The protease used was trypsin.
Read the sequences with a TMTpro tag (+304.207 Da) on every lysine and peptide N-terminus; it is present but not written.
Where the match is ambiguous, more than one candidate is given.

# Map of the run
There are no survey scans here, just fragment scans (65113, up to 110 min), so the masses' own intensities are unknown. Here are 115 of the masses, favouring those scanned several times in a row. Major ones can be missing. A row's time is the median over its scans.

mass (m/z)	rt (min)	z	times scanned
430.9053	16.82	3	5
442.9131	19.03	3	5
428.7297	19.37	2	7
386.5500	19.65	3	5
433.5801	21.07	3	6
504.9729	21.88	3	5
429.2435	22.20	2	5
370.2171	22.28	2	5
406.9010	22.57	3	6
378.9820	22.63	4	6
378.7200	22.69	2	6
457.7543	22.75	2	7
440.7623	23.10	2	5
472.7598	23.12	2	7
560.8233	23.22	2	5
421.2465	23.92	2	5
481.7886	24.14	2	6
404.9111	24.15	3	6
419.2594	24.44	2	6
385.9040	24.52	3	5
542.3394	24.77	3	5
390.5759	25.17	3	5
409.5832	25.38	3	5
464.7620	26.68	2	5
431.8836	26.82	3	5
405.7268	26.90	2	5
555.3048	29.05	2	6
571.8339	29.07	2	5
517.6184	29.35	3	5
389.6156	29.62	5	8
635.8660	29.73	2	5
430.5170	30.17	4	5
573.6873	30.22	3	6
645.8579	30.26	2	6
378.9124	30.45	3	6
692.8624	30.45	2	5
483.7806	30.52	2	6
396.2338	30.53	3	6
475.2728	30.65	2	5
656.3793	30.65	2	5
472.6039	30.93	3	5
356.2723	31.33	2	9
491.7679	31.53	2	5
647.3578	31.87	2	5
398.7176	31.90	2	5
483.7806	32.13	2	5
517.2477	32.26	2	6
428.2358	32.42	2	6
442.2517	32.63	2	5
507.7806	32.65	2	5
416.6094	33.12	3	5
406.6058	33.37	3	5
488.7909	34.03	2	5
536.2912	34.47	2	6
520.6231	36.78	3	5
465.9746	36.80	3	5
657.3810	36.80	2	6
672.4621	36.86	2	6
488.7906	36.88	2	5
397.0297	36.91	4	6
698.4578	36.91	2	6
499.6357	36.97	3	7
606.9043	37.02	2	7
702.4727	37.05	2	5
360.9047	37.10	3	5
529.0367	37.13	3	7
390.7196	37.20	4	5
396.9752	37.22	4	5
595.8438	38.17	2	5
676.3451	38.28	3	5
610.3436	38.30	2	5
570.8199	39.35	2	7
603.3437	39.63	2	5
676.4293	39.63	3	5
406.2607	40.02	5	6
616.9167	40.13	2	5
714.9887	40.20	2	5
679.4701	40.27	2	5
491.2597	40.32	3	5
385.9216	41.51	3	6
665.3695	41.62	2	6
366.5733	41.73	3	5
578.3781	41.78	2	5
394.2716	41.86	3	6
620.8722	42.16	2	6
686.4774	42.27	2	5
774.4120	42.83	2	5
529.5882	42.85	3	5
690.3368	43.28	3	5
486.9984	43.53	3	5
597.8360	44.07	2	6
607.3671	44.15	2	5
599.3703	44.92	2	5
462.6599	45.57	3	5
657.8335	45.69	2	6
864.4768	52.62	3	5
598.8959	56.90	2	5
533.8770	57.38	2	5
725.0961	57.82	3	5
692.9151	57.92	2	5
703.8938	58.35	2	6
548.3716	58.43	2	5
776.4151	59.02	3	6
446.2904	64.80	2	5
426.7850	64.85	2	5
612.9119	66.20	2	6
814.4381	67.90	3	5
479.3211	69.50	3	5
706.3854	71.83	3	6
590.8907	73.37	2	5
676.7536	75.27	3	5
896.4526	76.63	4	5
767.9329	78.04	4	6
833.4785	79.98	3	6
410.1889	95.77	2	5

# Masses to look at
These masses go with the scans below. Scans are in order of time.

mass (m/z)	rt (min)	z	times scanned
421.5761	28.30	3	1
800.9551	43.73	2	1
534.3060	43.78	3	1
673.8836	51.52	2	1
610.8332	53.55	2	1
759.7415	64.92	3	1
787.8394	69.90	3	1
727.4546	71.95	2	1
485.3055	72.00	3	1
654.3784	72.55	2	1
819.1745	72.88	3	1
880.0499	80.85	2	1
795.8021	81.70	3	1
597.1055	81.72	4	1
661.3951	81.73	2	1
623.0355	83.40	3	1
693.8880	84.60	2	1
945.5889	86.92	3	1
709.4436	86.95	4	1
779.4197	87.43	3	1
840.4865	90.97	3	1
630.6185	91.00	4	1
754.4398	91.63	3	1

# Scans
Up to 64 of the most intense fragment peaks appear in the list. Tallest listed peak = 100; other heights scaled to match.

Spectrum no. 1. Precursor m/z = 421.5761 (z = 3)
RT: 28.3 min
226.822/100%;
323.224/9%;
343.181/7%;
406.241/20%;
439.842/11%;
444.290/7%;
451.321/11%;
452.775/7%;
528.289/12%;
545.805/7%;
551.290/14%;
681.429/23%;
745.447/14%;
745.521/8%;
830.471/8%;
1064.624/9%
Fragment matches: no assignments
Peptide candidates: none found

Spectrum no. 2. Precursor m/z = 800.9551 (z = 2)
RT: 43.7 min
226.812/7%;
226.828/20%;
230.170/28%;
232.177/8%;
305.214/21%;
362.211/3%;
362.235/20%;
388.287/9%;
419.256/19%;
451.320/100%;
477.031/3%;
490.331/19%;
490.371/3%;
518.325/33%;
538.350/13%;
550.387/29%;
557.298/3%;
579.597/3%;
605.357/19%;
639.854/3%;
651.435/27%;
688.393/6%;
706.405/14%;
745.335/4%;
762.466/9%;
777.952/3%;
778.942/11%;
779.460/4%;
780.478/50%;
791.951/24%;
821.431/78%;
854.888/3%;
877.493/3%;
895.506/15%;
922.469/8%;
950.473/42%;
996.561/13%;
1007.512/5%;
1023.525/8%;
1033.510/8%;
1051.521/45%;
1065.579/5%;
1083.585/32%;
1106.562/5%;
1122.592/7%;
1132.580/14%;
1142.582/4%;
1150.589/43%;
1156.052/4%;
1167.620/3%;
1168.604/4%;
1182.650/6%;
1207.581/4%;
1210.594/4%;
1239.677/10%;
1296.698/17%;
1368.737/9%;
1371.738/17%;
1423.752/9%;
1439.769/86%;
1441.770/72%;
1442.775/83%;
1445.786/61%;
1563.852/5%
Fragment matches: 451.320 = y1 +K, 550.387 = y2 +V, 651.435 = y3 +T, 780.478 = y4 +E, 895.506 = y5 +D, 996.561 = y6 +T, 1083.585 = y7 +S, 1182.650 = y8 +V, 1239.677 = y9 +G, 362.235 = b1 +G, 419.256 = b2 +G, 518.325 = b3 +V, 605.357 = b4 +S, 706.405 = b5 +T, 821.431 = b6 +D, 950.473 = b7 +E, 1051.521 = b8 +T, 1150.589 = b9 +V, 762.466 = y4-H2O, 877.493 = y5-H2O, 1065.579 = y7-H2O, 688.393 = b5-H2O, 1033.510 = b8-H2O, 1132.580 = b9-H2O, 490.331 = a3, 1023.525 = a8, 1122.592 = a9, 791.951 = prec-H2O²⁺, 305.214 = intact tag
Peptide candidates:
- GGVSTDETVK (confidence 0.99)

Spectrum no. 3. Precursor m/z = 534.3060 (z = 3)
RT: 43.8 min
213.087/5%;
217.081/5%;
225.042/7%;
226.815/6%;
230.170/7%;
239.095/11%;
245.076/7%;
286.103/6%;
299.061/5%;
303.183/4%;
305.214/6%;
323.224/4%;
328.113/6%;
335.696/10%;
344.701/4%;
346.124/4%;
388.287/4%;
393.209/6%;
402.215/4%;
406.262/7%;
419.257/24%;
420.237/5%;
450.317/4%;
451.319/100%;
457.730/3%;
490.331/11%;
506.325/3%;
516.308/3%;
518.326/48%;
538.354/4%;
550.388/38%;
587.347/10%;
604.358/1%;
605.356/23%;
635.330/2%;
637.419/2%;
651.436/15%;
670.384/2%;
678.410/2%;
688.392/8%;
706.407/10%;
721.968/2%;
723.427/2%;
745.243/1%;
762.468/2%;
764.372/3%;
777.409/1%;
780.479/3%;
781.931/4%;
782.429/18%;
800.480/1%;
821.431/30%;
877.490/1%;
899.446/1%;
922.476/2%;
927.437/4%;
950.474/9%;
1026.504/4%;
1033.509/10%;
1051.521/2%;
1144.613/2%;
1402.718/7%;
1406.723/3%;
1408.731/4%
Same neutral mass as scan 2, in a different charge state and at about the same time. The peaks in common include scan 2's b5, b6, b7, b8, y1, y2, y3 and y4.
Fragment matches: 451.319 = y1 +K, 550.388 = y2 +V, 651.436 = y3 +T, 780.479 = y4 +E, 419.257 = b2 +GG, 518.326 = b3 +V, 605.356 = b4 +S, 706.407 = b5 +T, 821.431 = b6 +D, 950.474 = b7 +E, 1051.521 = b8 +T, 762.468 = y4-H2O, 877.490 = y5-H2O, 587.347 = b4-H2O, 688.392 = b5-H2O, 1033.509 = b8-H2O, 490.331 = a3, 678.410 = a5, 922.476 = a7, 217.081 = int. TD, 245.076 = int. DE, 328.113 = int. TDE-H2O, 346.124 = int. TDE, 305.214 = intact tag
Peptide candidates:
- GGVSTDETVK (confidence 0.99)

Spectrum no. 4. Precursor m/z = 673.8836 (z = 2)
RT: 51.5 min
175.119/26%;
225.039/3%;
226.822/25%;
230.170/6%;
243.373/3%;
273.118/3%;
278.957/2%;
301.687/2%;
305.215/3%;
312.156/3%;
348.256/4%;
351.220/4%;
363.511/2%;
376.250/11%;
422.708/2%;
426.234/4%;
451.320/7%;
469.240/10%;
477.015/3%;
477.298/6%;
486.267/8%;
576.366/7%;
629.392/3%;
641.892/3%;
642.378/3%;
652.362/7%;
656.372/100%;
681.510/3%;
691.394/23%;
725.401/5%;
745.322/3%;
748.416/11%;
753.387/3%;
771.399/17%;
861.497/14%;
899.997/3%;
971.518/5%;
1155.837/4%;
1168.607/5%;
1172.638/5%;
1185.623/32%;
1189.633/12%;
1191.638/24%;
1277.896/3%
Fragment matches: 175.119 = y1 +R, 486.267 = y4 +PVD, 656.372 = y6 +GL, 771.399 = y7 +N(+0.98), 971.518 = y9 +TV, 376.250 = b1 +A, 477.298 = b2 +T, 576.366 = b3 +V, 691.394 = b4 +N(+0.98), 748.416 = b5 +G, 861.497 = b6 +L, 1172.638 = b9 +PVD, 273.118 = y2-NH3, 469.240 = y4-NH3, 753.387 = y7-H2O, 348.256 = a1, 312.156 = int. PVD, 305.215 = intact tag
Peptide candidates:
- ATVN(+0.98)GLPVDR (confidence 0.99)

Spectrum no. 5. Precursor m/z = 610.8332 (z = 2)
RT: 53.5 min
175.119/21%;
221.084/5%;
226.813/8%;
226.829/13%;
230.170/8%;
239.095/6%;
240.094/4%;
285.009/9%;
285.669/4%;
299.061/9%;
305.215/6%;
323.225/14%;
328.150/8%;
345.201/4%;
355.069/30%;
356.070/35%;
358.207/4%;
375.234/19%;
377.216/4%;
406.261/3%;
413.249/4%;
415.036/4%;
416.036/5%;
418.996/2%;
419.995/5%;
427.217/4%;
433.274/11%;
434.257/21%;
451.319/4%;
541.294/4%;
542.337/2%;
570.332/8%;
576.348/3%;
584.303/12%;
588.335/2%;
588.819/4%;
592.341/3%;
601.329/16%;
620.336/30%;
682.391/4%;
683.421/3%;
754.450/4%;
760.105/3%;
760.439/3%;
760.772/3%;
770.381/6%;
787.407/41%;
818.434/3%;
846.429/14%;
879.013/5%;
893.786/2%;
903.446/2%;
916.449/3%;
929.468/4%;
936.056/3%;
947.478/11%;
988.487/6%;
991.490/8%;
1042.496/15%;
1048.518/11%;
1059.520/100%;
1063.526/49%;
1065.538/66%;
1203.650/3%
Fragment matches: 175.119 = y1 +R, 375.234 = y3 +TV, 601.329 = y5 +PE, 787.407 = y6 +W, 434.257 = b1 +E, 620.336 = b2 +W, 846.429 = b4 +PE, 947.478 = b5 +T, 358.207 = y3-NH3, 584.303 = y5-NH3, 770.381 = y6-NH3, 929.468 = b5-H2O, 406.261 = a1, 592.341 = a2, 818.434 = a4, 328.150 = int. PET, 427.217 = int. PETV, 305.215 = intact tag
Peptide candidates:
- EWPETVR (confidence 0.95)

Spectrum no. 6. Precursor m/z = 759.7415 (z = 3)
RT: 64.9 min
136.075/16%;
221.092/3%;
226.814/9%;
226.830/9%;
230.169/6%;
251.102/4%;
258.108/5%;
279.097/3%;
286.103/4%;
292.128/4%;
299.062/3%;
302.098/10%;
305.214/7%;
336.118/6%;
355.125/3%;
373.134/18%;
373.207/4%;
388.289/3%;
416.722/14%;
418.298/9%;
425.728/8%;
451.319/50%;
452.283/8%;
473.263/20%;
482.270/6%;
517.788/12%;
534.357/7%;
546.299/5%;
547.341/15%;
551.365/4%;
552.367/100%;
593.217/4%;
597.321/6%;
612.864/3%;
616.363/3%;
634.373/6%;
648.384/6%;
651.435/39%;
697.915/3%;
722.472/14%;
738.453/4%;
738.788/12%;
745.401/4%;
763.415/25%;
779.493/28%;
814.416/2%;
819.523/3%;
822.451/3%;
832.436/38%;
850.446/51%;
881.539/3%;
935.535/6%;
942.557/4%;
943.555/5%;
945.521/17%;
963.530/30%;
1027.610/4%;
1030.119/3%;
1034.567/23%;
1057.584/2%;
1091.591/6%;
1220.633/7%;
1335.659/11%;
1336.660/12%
Fragment matches: 451.319 = y1 +K, 552.367 = y2 +T, 651.435 = y3 +V, 722.472 = y4 +A, 779.493 = y5 +G, 942.557 = y6 +Y, 1057.584 = y7 +D, 418.298 = b1 +L, 547.341 = b2 +E, 634.373 = b3 +S, 763.415 = b4 +E, 850.446 = b5 +S, 963.530 = b6 +I, 1034.567 = b7 +A, 1091.591 = b8 +G, 1220.633 = b9 +E, 1335.659 = b10 +D, 534.357 = y2-H2O, 616.363 = b3-H2O, 745.401 = b4-H2O, 832.436 = b5-H2O, 945.521 = b6-H2O, 822.451 = a5, 935.535 = a6, 221.092 = int. YG, 251.102 = int. DY-CO, 258.108 = int. AGE, 279.097 = int. DY, 292.128 = int. YGA, 302.098 = int. GED, 336.118 = int. DYG, 373.134 = int. AGED, 136.075 = immonium Y, 305.214 = intact tag, 1336.660 = b10 isotope
Peptide candidates:
- LESESIAGEDYGAVTK (confidence 0.99)

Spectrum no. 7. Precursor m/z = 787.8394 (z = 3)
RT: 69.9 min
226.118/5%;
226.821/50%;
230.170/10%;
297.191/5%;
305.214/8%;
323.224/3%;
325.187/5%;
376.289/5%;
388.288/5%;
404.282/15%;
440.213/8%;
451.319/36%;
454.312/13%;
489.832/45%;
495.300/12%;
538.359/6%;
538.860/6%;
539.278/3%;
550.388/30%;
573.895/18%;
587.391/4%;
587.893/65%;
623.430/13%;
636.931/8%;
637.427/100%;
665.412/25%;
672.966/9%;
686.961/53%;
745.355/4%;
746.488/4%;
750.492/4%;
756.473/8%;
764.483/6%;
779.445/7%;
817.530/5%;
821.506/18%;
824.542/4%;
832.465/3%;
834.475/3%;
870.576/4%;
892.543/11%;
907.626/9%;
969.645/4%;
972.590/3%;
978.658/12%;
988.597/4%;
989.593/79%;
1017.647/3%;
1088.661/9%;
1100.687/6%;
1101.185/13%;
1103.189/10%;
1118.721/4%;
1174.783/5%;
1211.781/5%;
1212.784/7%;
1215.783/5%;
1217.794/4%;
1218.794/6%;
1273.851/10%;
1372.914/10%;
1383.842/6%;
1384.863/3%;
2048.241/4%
Fragment matches: 451.319 = y1 +K, 550.388 = y2 +V, 665.412 = y3 +D, 764.483 = y4 +V, 821.506 = y5 +G, 892.543 = y6 +A, 989.593 = y7 +P, 495.300 = y7²⁺, 1088.661 = y8 +V, 1383.842 = y11 +PVV, 404.282 = b1 +V, 907.626 = b3 +AK, 454.312 = b3²⁺, 978.658 = b4 +A, 489.832 = b4²⁺, 538.359 = b5²⁺ +P, 1174.783 = b6 +V, 587.893 = b6²⁺, 1273.851 = b7 +V, 637.427 = b7²⁺, 1372.914 = b8 +V, 686.961 = b8²⁺, 376.289 = a1, 226.118 = int. PAG, 325.187 = int. VPAG, 440.213 = int. PAGVD, 539.278 = int. PAGVDV, 305.214 = intact tag, 538.860 = b5²⁺ isotope
Peptide candidates:
- VAKAPVVVPAGVDVK (confidence 0.99)

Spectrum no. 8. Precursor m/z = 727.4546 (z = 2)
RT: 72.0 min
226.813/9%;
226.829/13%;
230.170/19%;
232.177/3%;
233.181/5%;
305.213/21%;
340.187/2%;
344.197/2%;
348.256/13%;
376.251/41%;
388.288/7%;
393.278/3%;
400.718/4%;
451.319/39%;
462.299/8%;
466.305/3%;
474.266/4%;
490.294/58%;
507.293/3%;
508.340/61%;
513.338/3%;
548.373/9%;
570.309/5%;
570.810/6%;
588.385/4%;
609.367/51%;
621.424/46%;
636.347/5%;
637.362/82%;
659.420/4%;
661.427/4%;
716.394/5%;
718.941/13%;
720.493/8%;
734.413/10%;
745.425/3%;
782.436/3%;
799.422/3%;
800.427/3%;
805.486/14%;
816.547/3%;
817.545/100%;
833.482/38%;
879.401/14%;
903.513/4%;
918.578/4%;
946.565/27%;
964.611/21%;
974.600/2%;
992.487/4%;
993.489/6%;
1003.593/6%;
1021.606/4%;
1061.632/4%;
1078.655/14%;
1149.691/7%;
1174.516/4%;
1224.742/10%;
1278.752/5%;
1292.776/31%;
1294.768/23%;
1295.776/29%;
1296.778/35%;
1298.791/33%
Fragment matches: 451.319 = y1 +K, 508.340 = y2 +G, 621.424 = y3 +L, 720.493 = y4 +V, 817.545 = y5 +P, 964.611 = y6 +F, 1078.655 = y7 +N, 376.251 = b1 +A, 490.294 = b2 +N, 637.362 = b3 +F, 734.413 = b4 +P, 833.482 = b5 +V, 946.565 = b6 +L, 1003.593 = b7 +G, 1061.632 = y7-NH3, 348.256 = a1, 462.299 = a2, 609.367 = a3, 805.486 = a5, 918.578 = a6, 718.941 = prec-NH3²⁺, 344.197 = int. FPV, 305.213 = intact tag
Peptide candidates:
- ANFPVLGK (confidence 0.99)

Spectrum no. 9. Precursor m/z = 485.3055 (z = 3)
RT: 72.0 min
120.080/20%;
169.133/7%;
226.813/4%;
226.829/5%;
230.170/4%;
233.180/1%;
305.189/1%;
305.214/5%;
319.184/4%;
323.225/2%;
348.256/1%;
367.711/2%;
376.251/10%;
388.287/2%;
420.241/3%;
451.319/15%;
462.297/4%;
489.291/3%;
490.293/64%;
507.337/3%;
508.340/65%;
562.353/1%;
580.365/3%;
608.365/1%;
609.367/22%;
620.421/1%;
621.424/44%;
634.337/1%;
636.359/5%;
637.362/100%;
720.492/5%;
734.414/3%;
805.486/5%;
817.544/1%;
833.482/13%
Same neutral mass as scan 8, at another charge and at about the same time. Recurring here: scan 8's b3, b4, b5, y1, y2, y3, y4 and y5.
Fragment matches: 451.319 = y1 +K, 508.340 = y2 +G, 621.424 = y3 +L, 720.492 = y4 +V, 817.544 = y5 +P, 376.251 = b1 +A, 490.293 = b2 +N, 637.362 = b3 +F, 734.414 = b4 +P, 833.482 = b5 +V, 348.256 = a1, 462.297 = a2, 609.367 = a3, 805.486 = a5, 120.080 = immonium F, 305.214 = intact tag
Peptide candidates:
- ANFPVLGK (confidence 0.99)

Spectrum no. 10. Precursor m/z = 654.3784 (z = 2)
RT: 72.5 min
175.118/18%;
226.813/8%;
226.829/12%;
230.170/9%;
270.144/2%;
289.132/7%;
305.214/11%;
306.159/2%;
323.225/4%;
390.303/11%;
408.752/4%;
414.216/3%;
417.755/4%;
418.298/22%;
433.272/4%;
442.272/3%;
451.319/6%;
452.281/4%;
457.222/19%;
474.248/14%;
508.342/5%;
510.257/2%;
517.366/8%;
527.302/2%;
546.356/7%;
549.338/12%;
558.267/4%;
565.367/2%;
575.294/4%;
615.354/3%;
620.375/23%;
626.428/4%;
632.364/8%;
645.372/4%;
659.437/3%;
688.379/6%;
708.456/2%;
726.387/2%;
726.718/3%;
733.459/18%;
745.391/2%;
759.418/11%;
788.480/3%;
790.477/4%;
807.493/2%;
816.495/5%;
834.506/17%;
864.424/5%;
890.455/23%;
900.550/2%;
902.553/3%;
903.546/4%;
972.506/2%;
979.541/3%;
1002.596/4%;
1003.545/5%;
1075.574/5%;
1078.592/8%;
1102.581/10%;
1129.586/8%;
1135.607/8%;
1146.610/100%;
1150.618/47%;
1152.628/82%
Fragment matches: 175.118 = y1 +R, 306.159 = y2 +M, 474.248 = y4 +PA, 575.294 = y5 +T, 688.379 = y6 +I, 759.418 = y7 +A, 890.455 = y8 +M, 418.298 = b1 +L, 549.338 = b2 +M, 620.375 = b3 +A, 733.459 = b4 +I, 834.506 = b5 +T, 1002.596 = b7 +PA, 289.132 = y2-NH3, 457.222 = y4-NH3, 558.267 = y5-NH3, 816.495 = b5-H2O, 390.303 = a1, 645.372 = prec-H2O²⁺, 270.144 = int. TPA, 305.214 = intact tag
Peptide candidates:
- LMAITPAMR (confidence 0.99)
Probable co-eluting peptide: QLLEAEDLEIQAQR (3+), giving 546.356 = b2, 615.354 = y5, 659.437 = b3, 788.480 = b4, 972.506 = y8

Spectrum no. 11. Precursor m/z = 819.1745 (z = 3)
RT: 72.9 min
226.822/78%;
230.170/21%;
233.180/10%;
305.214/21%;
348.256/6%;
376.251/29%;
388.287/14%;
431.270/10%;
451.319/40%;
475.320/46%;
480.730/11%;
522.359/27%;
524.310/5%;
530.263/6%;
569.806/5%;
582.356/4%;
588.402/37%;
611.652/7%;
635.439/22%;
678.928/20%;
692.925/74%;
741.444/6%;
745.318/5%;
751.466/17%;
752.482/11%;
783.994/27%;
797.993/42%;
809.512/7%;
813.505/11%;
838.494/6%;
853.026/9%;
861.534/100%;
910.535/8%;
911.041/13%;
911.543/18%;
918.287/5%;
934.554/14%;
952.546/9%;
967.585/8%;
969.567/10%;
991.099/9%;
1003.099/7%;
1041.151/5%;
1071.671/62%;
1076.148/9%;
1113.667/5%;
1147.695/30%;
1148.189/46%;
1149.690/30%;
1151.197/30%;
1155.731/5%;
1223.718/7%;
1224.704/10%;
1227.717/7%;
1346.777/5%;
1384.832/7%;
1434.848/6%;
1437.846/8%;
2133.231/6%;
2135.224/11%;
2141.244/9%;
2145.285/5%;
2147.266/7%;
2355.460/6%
Fragment matches: 451.319 = y1 +K, 522.359 = y2 +A, 635.439 = y3 +L, 861.534 = y5 +PE, 431.270 = y5²⁺, 1071.671 = y7 +PL, 752.482 = y8²⁺ +K, 809.512 = y9²⁺ +N, 853.026 = y10²⁺ +S, 934.554 = y11²⁺ +Y, 991.099 = y12²⁺ +I, 376.251 = b1 +A, 475.320 = b2 +V, 588.402 = b3 +I, 751.466 = b4 +Y, 838.494 = b5 +S, 952.546 = b6 +N, 1384.832 = b7 +K, 692.925 = b7²⁺, 741.444 = b8²⁺ +P, 797.993 = b9²⁺ +L, 911.041 = b11²⁺ +PE, 967.585 = b12²⁺ +L, 1003.099 = b13²⁺ +A, 348.256 = a1, 813.505 = prec-NH3³⁺, 305.214 = intact tag, 911.543 = b11²⁺ isotope
Peptide candidates:
- AVIYSNKPLPELAK (confidence 0.99)

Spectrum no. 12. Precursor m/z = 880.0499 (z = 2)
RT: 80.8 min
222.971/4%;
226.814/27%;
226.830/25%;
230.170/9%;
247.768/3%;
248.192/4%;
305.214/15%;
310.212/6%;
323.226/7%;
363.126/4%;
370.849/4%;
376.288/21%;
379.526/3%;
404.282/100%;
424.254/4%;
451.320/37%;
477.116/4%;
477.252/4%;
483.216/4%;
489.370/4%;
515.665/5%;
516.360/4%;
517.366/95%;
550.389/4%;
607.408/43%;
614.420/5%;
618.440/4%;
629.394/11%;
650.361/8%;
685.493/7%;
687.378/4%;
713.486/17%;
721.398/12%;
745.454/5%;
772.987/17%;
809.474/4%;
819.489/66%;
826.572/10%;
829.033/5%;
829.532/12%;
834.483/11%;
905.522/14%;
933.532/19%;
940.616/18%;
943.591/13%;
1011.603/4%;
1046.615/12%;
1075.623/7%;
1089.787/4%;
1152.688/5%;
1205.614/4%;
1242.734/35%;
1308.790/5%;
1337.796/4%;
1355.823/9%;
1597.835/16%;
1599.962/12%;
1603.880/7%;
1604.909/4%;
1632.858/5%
Fragment matches: 451.320 = y1 +K, 550.389 = y2 +V, 607.408 = y3 +G, 819.489 = y5 +PD, 933.532 = y6 +N, 1046.615 = y7 +L, 1242.734 = y9 +PV, 1355.823 = y10 +I, 404.282 = b1 +V, 517.366 = b2 +I, 614.420 = b3 +P, 713.486 = b4 +V, 826.572 = b5 +L, 940.616 = b6 +N, 1152.688 = b8 +PD, 1308.790 = b10 +GV, 376.288 = a1, 489.370 = a2, 685.493 = a4, 310.212 = int. IPV, 424.254 = int. PVLN, 305.214 = intact tag
Peptide candidates:
- VIPVLNPDGVK (confidence 0.99)
Probable co-eluting peptide: RGVLKPGVELVEPTSGNTGIALAYVAAAR (4+), giving 650.361 = y6, 721.398 = y7, 834.483 = y8, 905.522 = y9, 1075.623 = y11

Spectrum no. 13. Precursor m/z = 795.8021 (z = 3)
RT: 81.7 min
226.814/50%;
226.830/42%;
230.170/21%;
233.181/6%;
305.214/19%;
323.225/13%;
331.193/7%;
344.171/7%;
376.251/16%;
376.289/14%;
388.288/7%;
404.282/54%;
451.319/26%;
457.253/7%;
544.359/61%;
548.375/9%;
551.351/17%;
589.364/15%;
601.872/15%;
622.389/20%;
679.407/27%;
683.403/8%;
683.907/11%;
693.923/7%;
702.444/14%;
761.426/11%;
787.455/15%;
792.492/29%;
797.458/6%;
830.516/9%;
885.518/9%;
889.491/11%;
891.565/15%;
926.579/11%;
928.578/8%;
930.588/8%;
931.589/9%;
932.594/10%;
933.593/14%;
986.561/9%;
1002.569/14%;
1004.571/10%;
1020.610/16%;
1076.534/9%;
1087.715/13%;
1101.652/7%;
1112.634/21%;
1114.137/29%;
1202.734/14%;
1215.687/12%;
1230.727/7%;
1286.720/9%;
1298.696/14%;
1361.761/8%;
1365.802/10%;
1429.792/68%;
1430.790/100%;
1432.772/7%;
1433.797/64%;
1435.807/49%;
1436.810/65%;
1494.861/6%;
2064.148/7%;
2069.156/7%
Fragment matches: 451.319 = y1 +K, 1087.715 = y4 +GFK, 544.359 = y4²⁺, 1202.734 = y5 +N(+0.98), 601.872 = y5²⁺, 1365.802 = y6 +Y, 683.403 = y6²⁺, 797.458 = y8²⁺ +VE, 404.282 = b1 +V, 551.351 = b2 +F, 622.389 = b3 +A, 679.407 = b4 +G, 792.492 = b5 +I, 891.565 = b6 +V, 1020.610 = b7 +E, 1298.696 = b9 +YN(+0.98), 376.289 = a1, 305.214 = intact tag, 683.907 = y6²⁺ isotope
Peptide candidates:
- VFAGIVEYN(+0.98)GFKK (confidence 0.99)

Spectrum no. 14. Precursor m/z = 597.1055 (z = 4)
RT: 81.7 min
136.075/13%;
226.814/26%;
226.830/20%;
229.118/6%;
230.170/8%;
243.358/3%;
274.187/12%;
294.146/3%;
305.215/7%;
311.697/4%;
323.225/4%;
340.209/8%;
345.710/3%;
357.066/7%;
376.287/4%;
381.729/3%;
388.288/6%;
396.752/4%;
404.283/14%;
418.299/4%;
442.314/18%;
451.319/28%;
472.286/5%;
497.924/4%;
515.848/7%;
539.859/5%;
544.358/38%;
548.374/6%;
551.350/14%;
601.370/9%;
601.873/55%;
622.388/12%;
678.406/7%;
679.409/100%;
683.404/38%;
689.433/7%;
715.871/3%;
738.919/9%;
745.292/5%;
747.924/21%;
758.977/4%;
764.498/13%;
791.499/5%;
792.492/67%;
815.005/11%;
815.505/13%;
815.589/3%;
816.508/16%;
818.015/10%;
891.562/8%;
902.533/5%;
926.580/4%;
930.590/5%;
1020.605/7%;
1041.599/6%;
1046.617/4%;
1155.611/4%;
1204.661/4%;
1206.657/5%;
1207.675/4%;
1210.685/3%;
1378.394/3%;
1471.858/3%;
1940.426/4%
Same neutral mass as scan 13, at another charge and at about the same time. The peaks in common include that scan's b4, b5, b6, b7, y1, y4²⁺, y5²⁺ and y6²⁺.
Fragment matches: 451.319 = y1 +K, 442.314 = y2²⁺ +K, 515.848 = y3²⁺ +F, 544.358 = y4²⁺ +G, 601.873 = y5²⁺ +N(+0.98), 683.404 = y6²⁺ +Y, 747.924 = y7²⁺ +E, 404.283 = b1 +V, 551.350 = b2 +F, 622.388 = b3 +A, 679.409 = b4 +G, 792.492 = b5 +I, 891.562 = b6 +V, 1020.605 = b7 +E, 738.919 = y7-H2O²⁺, 376.287 = a1, 764.498 = a5, 229.118 = int. VE, 136.075 = immonium Y, 305.215 = intact tag
Peptide candidates:
- VFAGIVEYN(+0.98)GFKK (confidence 0.99)

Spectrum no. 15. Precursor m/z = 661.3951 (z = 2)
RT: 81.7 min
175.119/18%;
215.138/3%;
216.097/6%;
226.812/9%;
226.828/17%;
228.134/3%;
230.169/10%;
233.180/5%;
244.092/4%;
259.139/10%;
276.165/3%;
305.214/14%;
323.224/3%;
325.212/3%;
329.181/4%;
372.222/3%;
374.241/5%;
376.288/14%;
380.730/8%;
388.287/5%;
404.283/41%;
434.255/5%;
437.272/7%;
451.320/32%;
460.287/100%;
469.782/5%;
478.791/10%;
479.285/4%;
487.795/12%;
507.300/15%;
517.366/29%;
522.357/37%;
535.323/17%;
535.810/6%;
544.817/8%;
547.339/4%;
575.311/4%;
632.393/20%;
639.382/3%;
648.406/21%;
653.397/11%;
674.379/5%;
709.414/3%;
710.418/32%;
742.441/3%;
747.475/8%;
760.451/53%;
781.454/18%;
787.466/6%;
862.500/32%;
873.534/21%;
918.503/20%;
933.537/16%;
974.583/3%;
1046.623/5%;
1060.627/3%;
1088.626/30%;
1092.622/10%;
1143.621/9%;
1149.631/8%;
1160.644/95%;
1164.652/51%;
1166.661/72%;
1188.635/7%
Fragment matches: 175.119 = y1 +R, 276.165 = y2 +T, 460.287 = y4 +AL, 575.311 = y5 +D, 674.379 = y6 +V, 787.466 = y7 +L, 918.503 = y8 +M, 404.283 = b1 +V, 535.323 = b2 +M, 648.406 = b3 +L, 747.475 = b4 +V, 862.500 = b5 +D, 933.537 = b6 +A, 1046.623 = b7 +L, 259.139 = y2-NH3, 372.222 = y3-NH3, 329.181 = y6-NH3²⁺, 376.288 = a1, 305.214 = intact tag
Peptide candidates:
- VMLVDALTR (confidence 0.99)

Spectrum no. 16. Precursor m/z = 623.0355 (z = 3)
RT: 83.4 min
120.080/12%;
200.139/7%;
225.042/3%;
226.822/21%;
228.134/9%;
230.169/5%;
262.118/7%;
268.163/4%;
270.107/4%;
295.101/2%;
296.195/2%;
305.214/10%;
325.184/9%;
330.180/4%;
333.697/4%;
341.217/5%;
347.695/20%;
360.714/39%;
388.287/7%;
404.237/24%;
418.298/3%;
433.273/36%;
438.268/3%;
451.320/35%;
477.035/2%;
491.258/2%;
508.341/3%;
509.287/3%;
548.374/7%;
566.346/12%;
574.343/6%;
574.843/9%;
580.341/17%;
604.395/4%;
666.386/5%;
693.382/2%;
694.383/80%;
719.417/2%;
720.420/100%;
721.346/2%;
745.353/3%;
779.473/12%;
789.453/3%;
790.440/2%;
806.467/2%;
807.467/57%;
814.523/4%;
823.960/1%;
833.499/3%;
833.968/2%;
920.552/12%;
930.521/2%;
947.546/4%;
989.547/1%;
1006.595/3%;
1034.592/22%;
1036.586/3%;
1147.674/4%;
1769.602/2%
Fragment matches: 451.320 = y1 +K, 566.346 = y2 +D, 720.420 = y4 +PG, 360.714 = y4²⁺, 833.499 = y5 +L, 947.546 = y6 +N, 433.273 = b1 +Q, 580.341 = b2 +F, 694.383 = b3 +N, 807.467 = b4 +L, 920.552 = b5 +L, 1034.592 = b6 +N, 1147.674 = b7 +L, 930.521 = y6-NH3, 789.453 = b4-H2O, 790.440 = b4-NH3, 666.386 = a3, 779.473 = a4, 1006.595 = a6, 200.139 = int. NL-CO, 228.134 = int. NL, 262.118 = int. FN, 268.163 = int. LPG, 270.107 = int. PGD, 325.184 = int. NLP, 341.217 = int. NLL, 438.268 = int. LNLP, 120.080 = immonium F, 305.214 = intact tag
Peptide candidates:
- QFNLLNLPGDK (confidence 0.99)

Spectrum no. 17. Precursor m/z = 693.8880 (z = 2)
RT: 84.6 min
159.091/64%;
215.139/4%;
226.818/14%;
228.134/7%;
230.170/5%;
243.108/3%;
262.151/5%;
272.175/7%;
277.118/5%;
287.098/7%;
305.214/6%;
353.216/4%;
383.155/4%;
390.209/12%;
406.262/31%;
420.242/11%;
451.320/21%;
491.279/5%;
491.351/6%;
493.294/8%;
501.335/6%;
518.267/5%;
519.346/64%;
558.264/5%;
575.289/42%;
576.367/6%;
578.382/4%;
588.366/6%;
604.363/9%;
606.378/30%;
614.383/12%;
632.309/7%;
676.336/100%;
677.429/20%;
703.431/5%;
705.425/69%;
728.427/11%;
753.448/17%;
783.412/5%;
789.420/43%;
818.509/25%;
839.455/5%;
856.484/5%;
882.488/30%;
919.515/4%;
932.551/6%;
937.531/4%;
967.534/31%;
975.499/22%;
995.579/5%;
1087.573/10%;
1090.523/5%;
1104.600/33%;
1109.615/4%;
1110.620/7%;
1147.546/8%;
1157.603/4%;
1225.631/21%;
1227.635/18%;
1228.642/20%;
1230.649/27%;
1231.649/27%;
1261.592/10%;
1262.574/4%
Fragment matches: 783.412 = y7, 967.534 = y9 +AI, 420.242 = b1 +D, 491.279 = b2 +A, 604.363 = b3 +I, 703.431 = b4 +V, 937.531 = b6 +SF, 919.515 = b6-H2O, 576.367 = a3, 305.214 = intact tag
Peptide candidates:
- DAIVSFFAGR (confidence 0.90)
Probable co-eluting peptide: TLWINGDWITGQGASR (3+), giving 262.151 = y2, 390.209 = y4, 518.267 = y5, 519.346 = b2, 575.289 = y6, 676.336 = y7, 705.425 = b3, 789.420 = y8, 818.509 = b4, 932.551 = b5, 975.499 = y9, 1090.523 = y10, 1104.600 = b7, 1147.546 = y11, 1261.592 = y12

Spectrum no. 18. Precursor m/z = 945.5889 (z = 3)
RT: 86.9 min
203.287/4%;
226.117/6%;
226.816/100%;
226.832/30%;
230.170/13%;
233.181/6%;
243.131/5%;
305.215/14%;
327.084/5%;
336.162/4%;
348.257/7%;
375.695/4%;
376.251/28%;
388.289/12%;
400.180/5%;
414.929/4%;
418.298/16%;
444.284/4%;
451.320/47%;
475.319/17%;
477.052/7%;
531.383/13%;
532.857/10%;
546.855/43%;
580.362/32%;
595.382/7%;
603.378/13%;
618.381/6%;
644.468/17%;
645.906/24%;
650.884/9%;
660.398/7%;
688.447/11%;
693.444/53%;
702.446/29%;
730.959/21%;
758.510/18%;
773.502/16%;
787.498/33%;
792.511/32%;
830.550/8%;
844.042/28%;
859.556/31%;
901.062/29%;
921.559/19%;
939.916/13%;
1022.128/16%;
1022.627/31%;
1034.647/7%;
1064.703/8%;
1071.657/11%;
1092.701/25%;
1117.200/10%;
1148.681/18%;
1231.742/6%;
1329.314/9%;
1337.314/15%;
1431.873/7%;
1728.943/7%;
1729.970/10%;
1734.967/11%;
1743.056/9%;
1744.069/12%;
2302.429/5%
Fragment matches: 451.320 = y1 +K, 580.362 = y2 +E, 693.444 = y3 +L, 792.511 = y4 +V, 921.559 = y5 +E, 1034.647 = y6 +L, 1148.681 = y7 +N, 1431.873 = y10 +GLL, 1743.056 = y13 +PTI, 376.251 = b1 +A, 475.319 = b2 +V, 603.378 = b3 +Q, 660.398 = b4 +G, 1092.701 = b5 +K, 546.855 = b5²⁺, 595.382 = b6²⁺ +P, 645.906 = b7²⁺ +T, 702.446 = b8²⁺ +I, 730.959 = b9²⁺ +G, 787.498 = b10²⁺ +L, 844.042 = b11²⁺ +L, 901.062 = b12²⁺ +N, 1022.128 = b14²⁺ +LE, 1071.657 = b15²⁺ +V, 348.257 = a1, 1064.703 = a5, 939.916 = prec-NH3³⁺, 305.215 = intact tag, 1022.627 = b14²⁺ isotope, 1744.069 = y13 isotope
Peptide candidates:
- AVQGKPTIGLLNLEVLEK (confidence 0.99)

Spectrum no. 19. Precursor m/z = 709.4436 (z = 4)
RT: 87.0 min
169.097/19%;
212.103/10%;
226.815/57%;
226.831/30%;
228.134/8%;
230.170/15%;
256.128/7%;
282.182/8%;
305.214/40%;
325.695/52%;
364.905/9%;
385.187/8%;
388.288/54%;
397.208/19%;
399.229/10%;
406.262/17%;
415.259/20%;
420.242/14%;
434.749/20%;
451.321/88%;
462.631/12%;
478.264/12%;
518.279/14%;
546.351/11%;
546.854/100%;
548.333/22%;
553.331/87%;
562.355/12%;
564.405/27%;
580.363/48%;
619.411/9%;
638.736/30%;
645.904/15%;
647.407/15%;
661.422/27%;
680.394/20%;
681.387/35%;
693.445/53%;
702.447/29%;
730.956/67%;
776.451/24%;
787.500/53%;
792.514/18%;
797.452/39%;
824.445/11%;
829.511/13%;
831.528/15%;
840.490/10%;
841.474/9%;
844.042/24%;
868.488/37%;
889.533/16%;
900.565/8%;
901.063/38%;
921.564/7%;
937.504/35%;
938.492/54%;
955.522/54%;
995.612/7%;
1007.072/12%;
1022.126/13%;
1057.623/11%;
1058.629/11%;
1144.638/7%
Same neutral mass as scan 18, at another charge and at about the same time. Shared peaks include scan 18's b11²⁺, b12²⁺, b14²⁺, y1, y2, y3, y4 and y5.
Fragment matches: 451.321 = y1 +K, 580.363 = y2 +E, 693.445 = y3 +L, 792.514 = y4 +V, 921.564 = y5 +E, 546.854 = b5²⁺, 645.904 = b7²⁺ +PT, 702.447 = b8²⁺ +I, 730.956 = b9²⁺ +G, 787.500 = b10²⁺ +L, 844.042 = b11²⁺ +L, 901.063 = b12²⁺ +N, 1022.126 = b14²⁺ +LE, 562.355 = y2-H2O, 305.214 = intact tag
Peptide candidates:
- AVQGKPTIGLLNLEVLEK (confidence 0.99)

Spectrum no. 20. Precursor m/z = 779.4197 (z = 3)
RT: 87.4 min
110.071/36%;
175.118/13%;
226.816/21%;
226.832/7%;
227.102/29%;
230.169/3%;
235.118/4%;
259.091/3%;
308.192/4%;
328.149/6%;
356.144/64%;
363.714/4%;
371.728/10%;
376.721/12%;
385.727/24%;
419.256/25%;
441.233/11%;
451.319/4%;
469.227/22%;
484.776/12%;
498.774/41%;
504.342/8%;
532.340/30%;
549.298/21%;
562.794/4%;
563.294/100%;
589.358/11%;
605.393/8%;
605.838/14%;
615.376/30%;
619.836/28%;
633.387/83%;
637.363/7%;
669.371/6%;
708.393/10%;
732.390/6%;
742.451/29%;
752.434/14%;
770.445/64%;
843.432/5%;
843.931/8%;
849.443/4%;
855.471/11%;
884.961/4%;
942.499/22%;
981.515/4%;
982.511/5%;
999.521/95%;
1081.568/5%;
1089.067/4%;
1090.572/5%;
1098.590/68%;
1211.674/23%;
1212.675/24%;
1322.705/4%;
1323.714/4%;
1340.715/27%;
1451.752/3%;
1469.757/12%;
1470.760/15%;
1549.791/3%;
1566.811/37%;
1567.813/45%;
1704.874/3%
Fragment matches: 175.118 = y1 +R, 637.363 = y5, 855.471 = y7 +FA, 942.499 = y8 +S, 999.521 = y9 +G, 1098.590 = y10 +V, 1211.674 = y11 +I, 1340.715 = y12 +E, 1469.757 = y13 +E, 1566.811 = y14 +P, 419.256 = b1 +N, 532.340 = b2 +L, 633.387 = b3 +T, 770.445 = b4 +H, 385.727 = b4²⁺, 498.774 = b6²⁺ +PE, 563.294 = b7²⁺ +E, 619.836 = b8²⁺ +I, 669.371 = b9²⁺ +V, 1081.568 = b17²⁺, 981.515 = y9-H2O, 1322.705 = y12-H2O, 1451.752 = y13-H2O, 1549.791 = y14-NH3, 843.432 = y15-H2O²⁺, 843.931 = y15-NH3²⁺, 615.376 = b3-H2O, 752.434 = b4-H2O, 376.721 = b4-H2O²⁺, 732.390 = b11-H2O²⁺, 884.961 = b14-H2O²⁺, 504.342 = a2, 605.393 = a3, 742.451 = a4, 227.102 = int. PE, 235.118 = int. HP, 259.091 = int. EE, 356.144 = int. PEE, 469.227 = int. PEEI, 110.071 = immonium H, 1212.675 = y11 isotope, 1323.714 = y12-H2O isotope, 1470.760 = y13 isotope, 1567.813 = y14 isotope
Peptide candidates:
- NLTHPEEIVGSFASYLVR (confidence 0.99)

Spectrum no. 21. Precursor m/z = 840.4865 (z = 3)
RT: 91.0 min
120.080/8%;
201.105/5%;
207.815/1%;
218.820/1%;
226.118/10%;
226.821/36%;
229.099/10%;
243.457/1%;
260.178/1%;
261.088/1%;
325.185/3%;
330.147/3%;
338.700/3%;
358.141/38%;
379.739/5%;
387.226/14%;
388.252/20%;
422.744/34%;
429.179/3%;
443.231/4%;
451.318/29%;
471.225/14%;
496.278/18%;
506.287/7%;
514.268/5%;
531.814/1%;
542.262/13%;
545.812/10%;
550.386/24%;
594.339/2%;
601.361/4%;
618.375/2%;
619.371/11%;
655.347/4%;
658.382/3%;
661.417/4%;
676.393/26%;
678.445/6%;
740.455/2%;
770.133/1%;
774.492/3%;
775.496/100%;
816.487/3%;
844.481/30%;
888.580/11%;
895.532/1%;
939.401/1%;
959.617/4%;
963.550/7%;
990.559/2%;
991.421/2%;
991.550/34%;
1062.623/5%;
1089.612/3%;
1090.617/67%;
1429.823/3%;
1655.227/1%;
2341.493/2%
Fragment matches: 451.318 = y1 +K, 550.386 = y2 +V, 678.445 = y3 +Q, 775.496 = y4 +P, 388.252 = y4²⁺, 888.580 = y5 +L, 959.617 = y6 +A, 1429.823 = y10, 506.287 = b3 +GGS, 619.371 = b4 +L, 676.393 = b5 +G, 844.481 = b7 +PA, 991.550 = b8 +F, 1090.617 = b9 +V, 661.417 = y3-NH3, 379.739 = y4-NH3²⁺, 601.361 = b4-H2O, 658.382 = b5-H2O, 816.487 = a7, 963.550 = a8, 1062.623 = a9, 201.105 = int. PM-CO, 226.118 = int. PQ, 229.099 = int. PM, 261.088 = int. ME, 325.185 = int. PQV, 358.141 = int. PME, 471.225 = int. PMEL, 542.262 = int. PMELA, 655.347 = int. PMELAL, 120.080 = immonium F
Peptide candidates:
- GGSLGPAFVPMELALPQVK (confidence 0.99)

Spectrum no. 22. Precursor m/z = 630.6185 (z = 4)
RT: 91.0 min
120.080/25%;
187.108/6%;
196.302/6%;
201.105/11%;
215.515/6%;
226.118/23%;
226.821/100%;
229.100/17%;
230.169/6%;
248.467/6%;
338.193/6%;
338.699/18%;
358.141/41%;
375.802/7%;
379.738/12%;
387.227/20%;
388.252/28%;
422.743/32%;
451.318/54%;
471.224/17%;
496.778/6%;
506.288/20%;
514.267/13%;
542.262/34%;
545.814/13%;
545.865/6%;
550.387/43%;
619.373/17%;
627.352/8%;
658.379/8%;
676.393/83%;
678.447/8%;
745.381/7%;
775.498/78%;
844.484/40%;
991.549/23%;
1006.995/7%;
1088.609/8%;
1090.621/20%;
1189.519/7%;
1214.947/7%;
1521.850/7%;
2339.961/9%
The same neutral mass as scan 21, in a different charge state and at about the same time. Recurring here: scan 21's b7, b8, b9, y1, y2, y3, y4 and y4²⁺.
Fragment matches: 451.318 = y1 +K, 550.387 = y2 +V, 678.447 = y3 +Q, 775.498 = y4 +P, 388.252 = y4²⁺, 506.288 = b3 +GGS, 619.373 = b4 +L, 676.393 = b5 +G, 844.484 = b7 +PA, 991.549 = b8 +F, 1090.621 = b9 +V, 379.738 = y4-NH3²⁺, 658.379 = b5-H2O, 201.105 = int. PM-CO, 226.118 = int. PQ, 229.100 = int. PM, 358.141 = int. PME, 471.224 = int. PMEL, 542.262 = int. PMELA, 120.080 = immonium F
Peptide candidates:
- GGSLGPAFVPMELALPQVK (confidence 0.99)

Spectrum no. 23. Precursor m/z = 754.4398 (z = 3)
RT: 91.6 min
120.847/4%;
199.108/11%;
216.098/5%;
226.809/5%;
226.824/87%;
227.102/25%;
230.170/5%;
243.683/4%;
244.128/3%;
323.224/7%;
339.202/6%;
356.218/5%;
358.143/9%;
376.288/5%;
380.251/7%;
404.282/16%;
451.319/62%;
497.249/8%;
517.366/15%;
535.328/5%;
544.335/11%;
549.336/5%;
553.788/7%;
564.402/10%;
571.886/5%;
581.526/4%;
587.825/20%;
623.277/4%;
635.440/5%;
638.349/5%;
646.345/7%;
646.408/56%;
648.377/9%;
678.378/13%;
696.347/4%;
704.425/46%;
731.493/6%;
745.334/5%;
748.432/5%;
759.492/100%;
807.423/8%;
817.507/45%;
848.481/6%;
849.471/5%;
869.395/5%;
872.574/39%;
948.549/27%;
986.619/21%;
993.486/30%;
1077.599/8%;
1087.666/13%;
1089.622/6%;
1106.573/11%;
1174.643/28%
Fragment matches: no assignments
Peptide candidates: unassigned

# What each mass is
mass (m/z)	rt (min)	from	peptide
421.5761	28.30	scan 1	not assigned
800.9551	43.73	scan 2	GGVSTDETVK
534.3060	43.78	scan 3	GGVSTDETVK
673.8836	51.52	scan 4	ATVN(+0.98)GLPVDR
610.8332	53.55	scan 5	EWPETVR
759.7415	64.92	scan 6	LESESIAGEDYGAVTK
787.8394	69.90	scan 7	VAKAPVVVPAGVDVK
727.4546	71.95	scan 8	ANFPVLGK
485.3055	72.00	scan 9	ANFPVLGK
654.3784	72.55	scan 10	LMAITPAMR
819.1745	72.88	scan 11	AVIYSNKPLPELAK
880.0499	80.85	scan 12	VIPVLNPDGVK
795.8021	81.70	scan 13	VFAGIVEYN(+0.98)GFKK
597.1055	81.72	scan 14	VFAGIVEYN(+0.98)GFKK
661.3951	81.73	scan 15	VMLVDALTR
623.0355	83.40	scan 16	QFNLLNLPGDK
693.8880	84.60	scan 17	DAIVSFFAGR
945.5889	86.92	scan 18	AVQGKPTIGLLNLEVLEK
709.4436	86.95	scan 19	AVQGKPTIGLLNLEVLEK
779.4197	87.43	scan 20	NLTHPEEIVGSFASYLVR
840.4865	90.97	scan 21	GGSLGPAFVPMELALPQVK
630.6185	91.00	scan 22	GGSLGPAFVPMELALPQVK
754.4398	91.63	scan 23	not assigned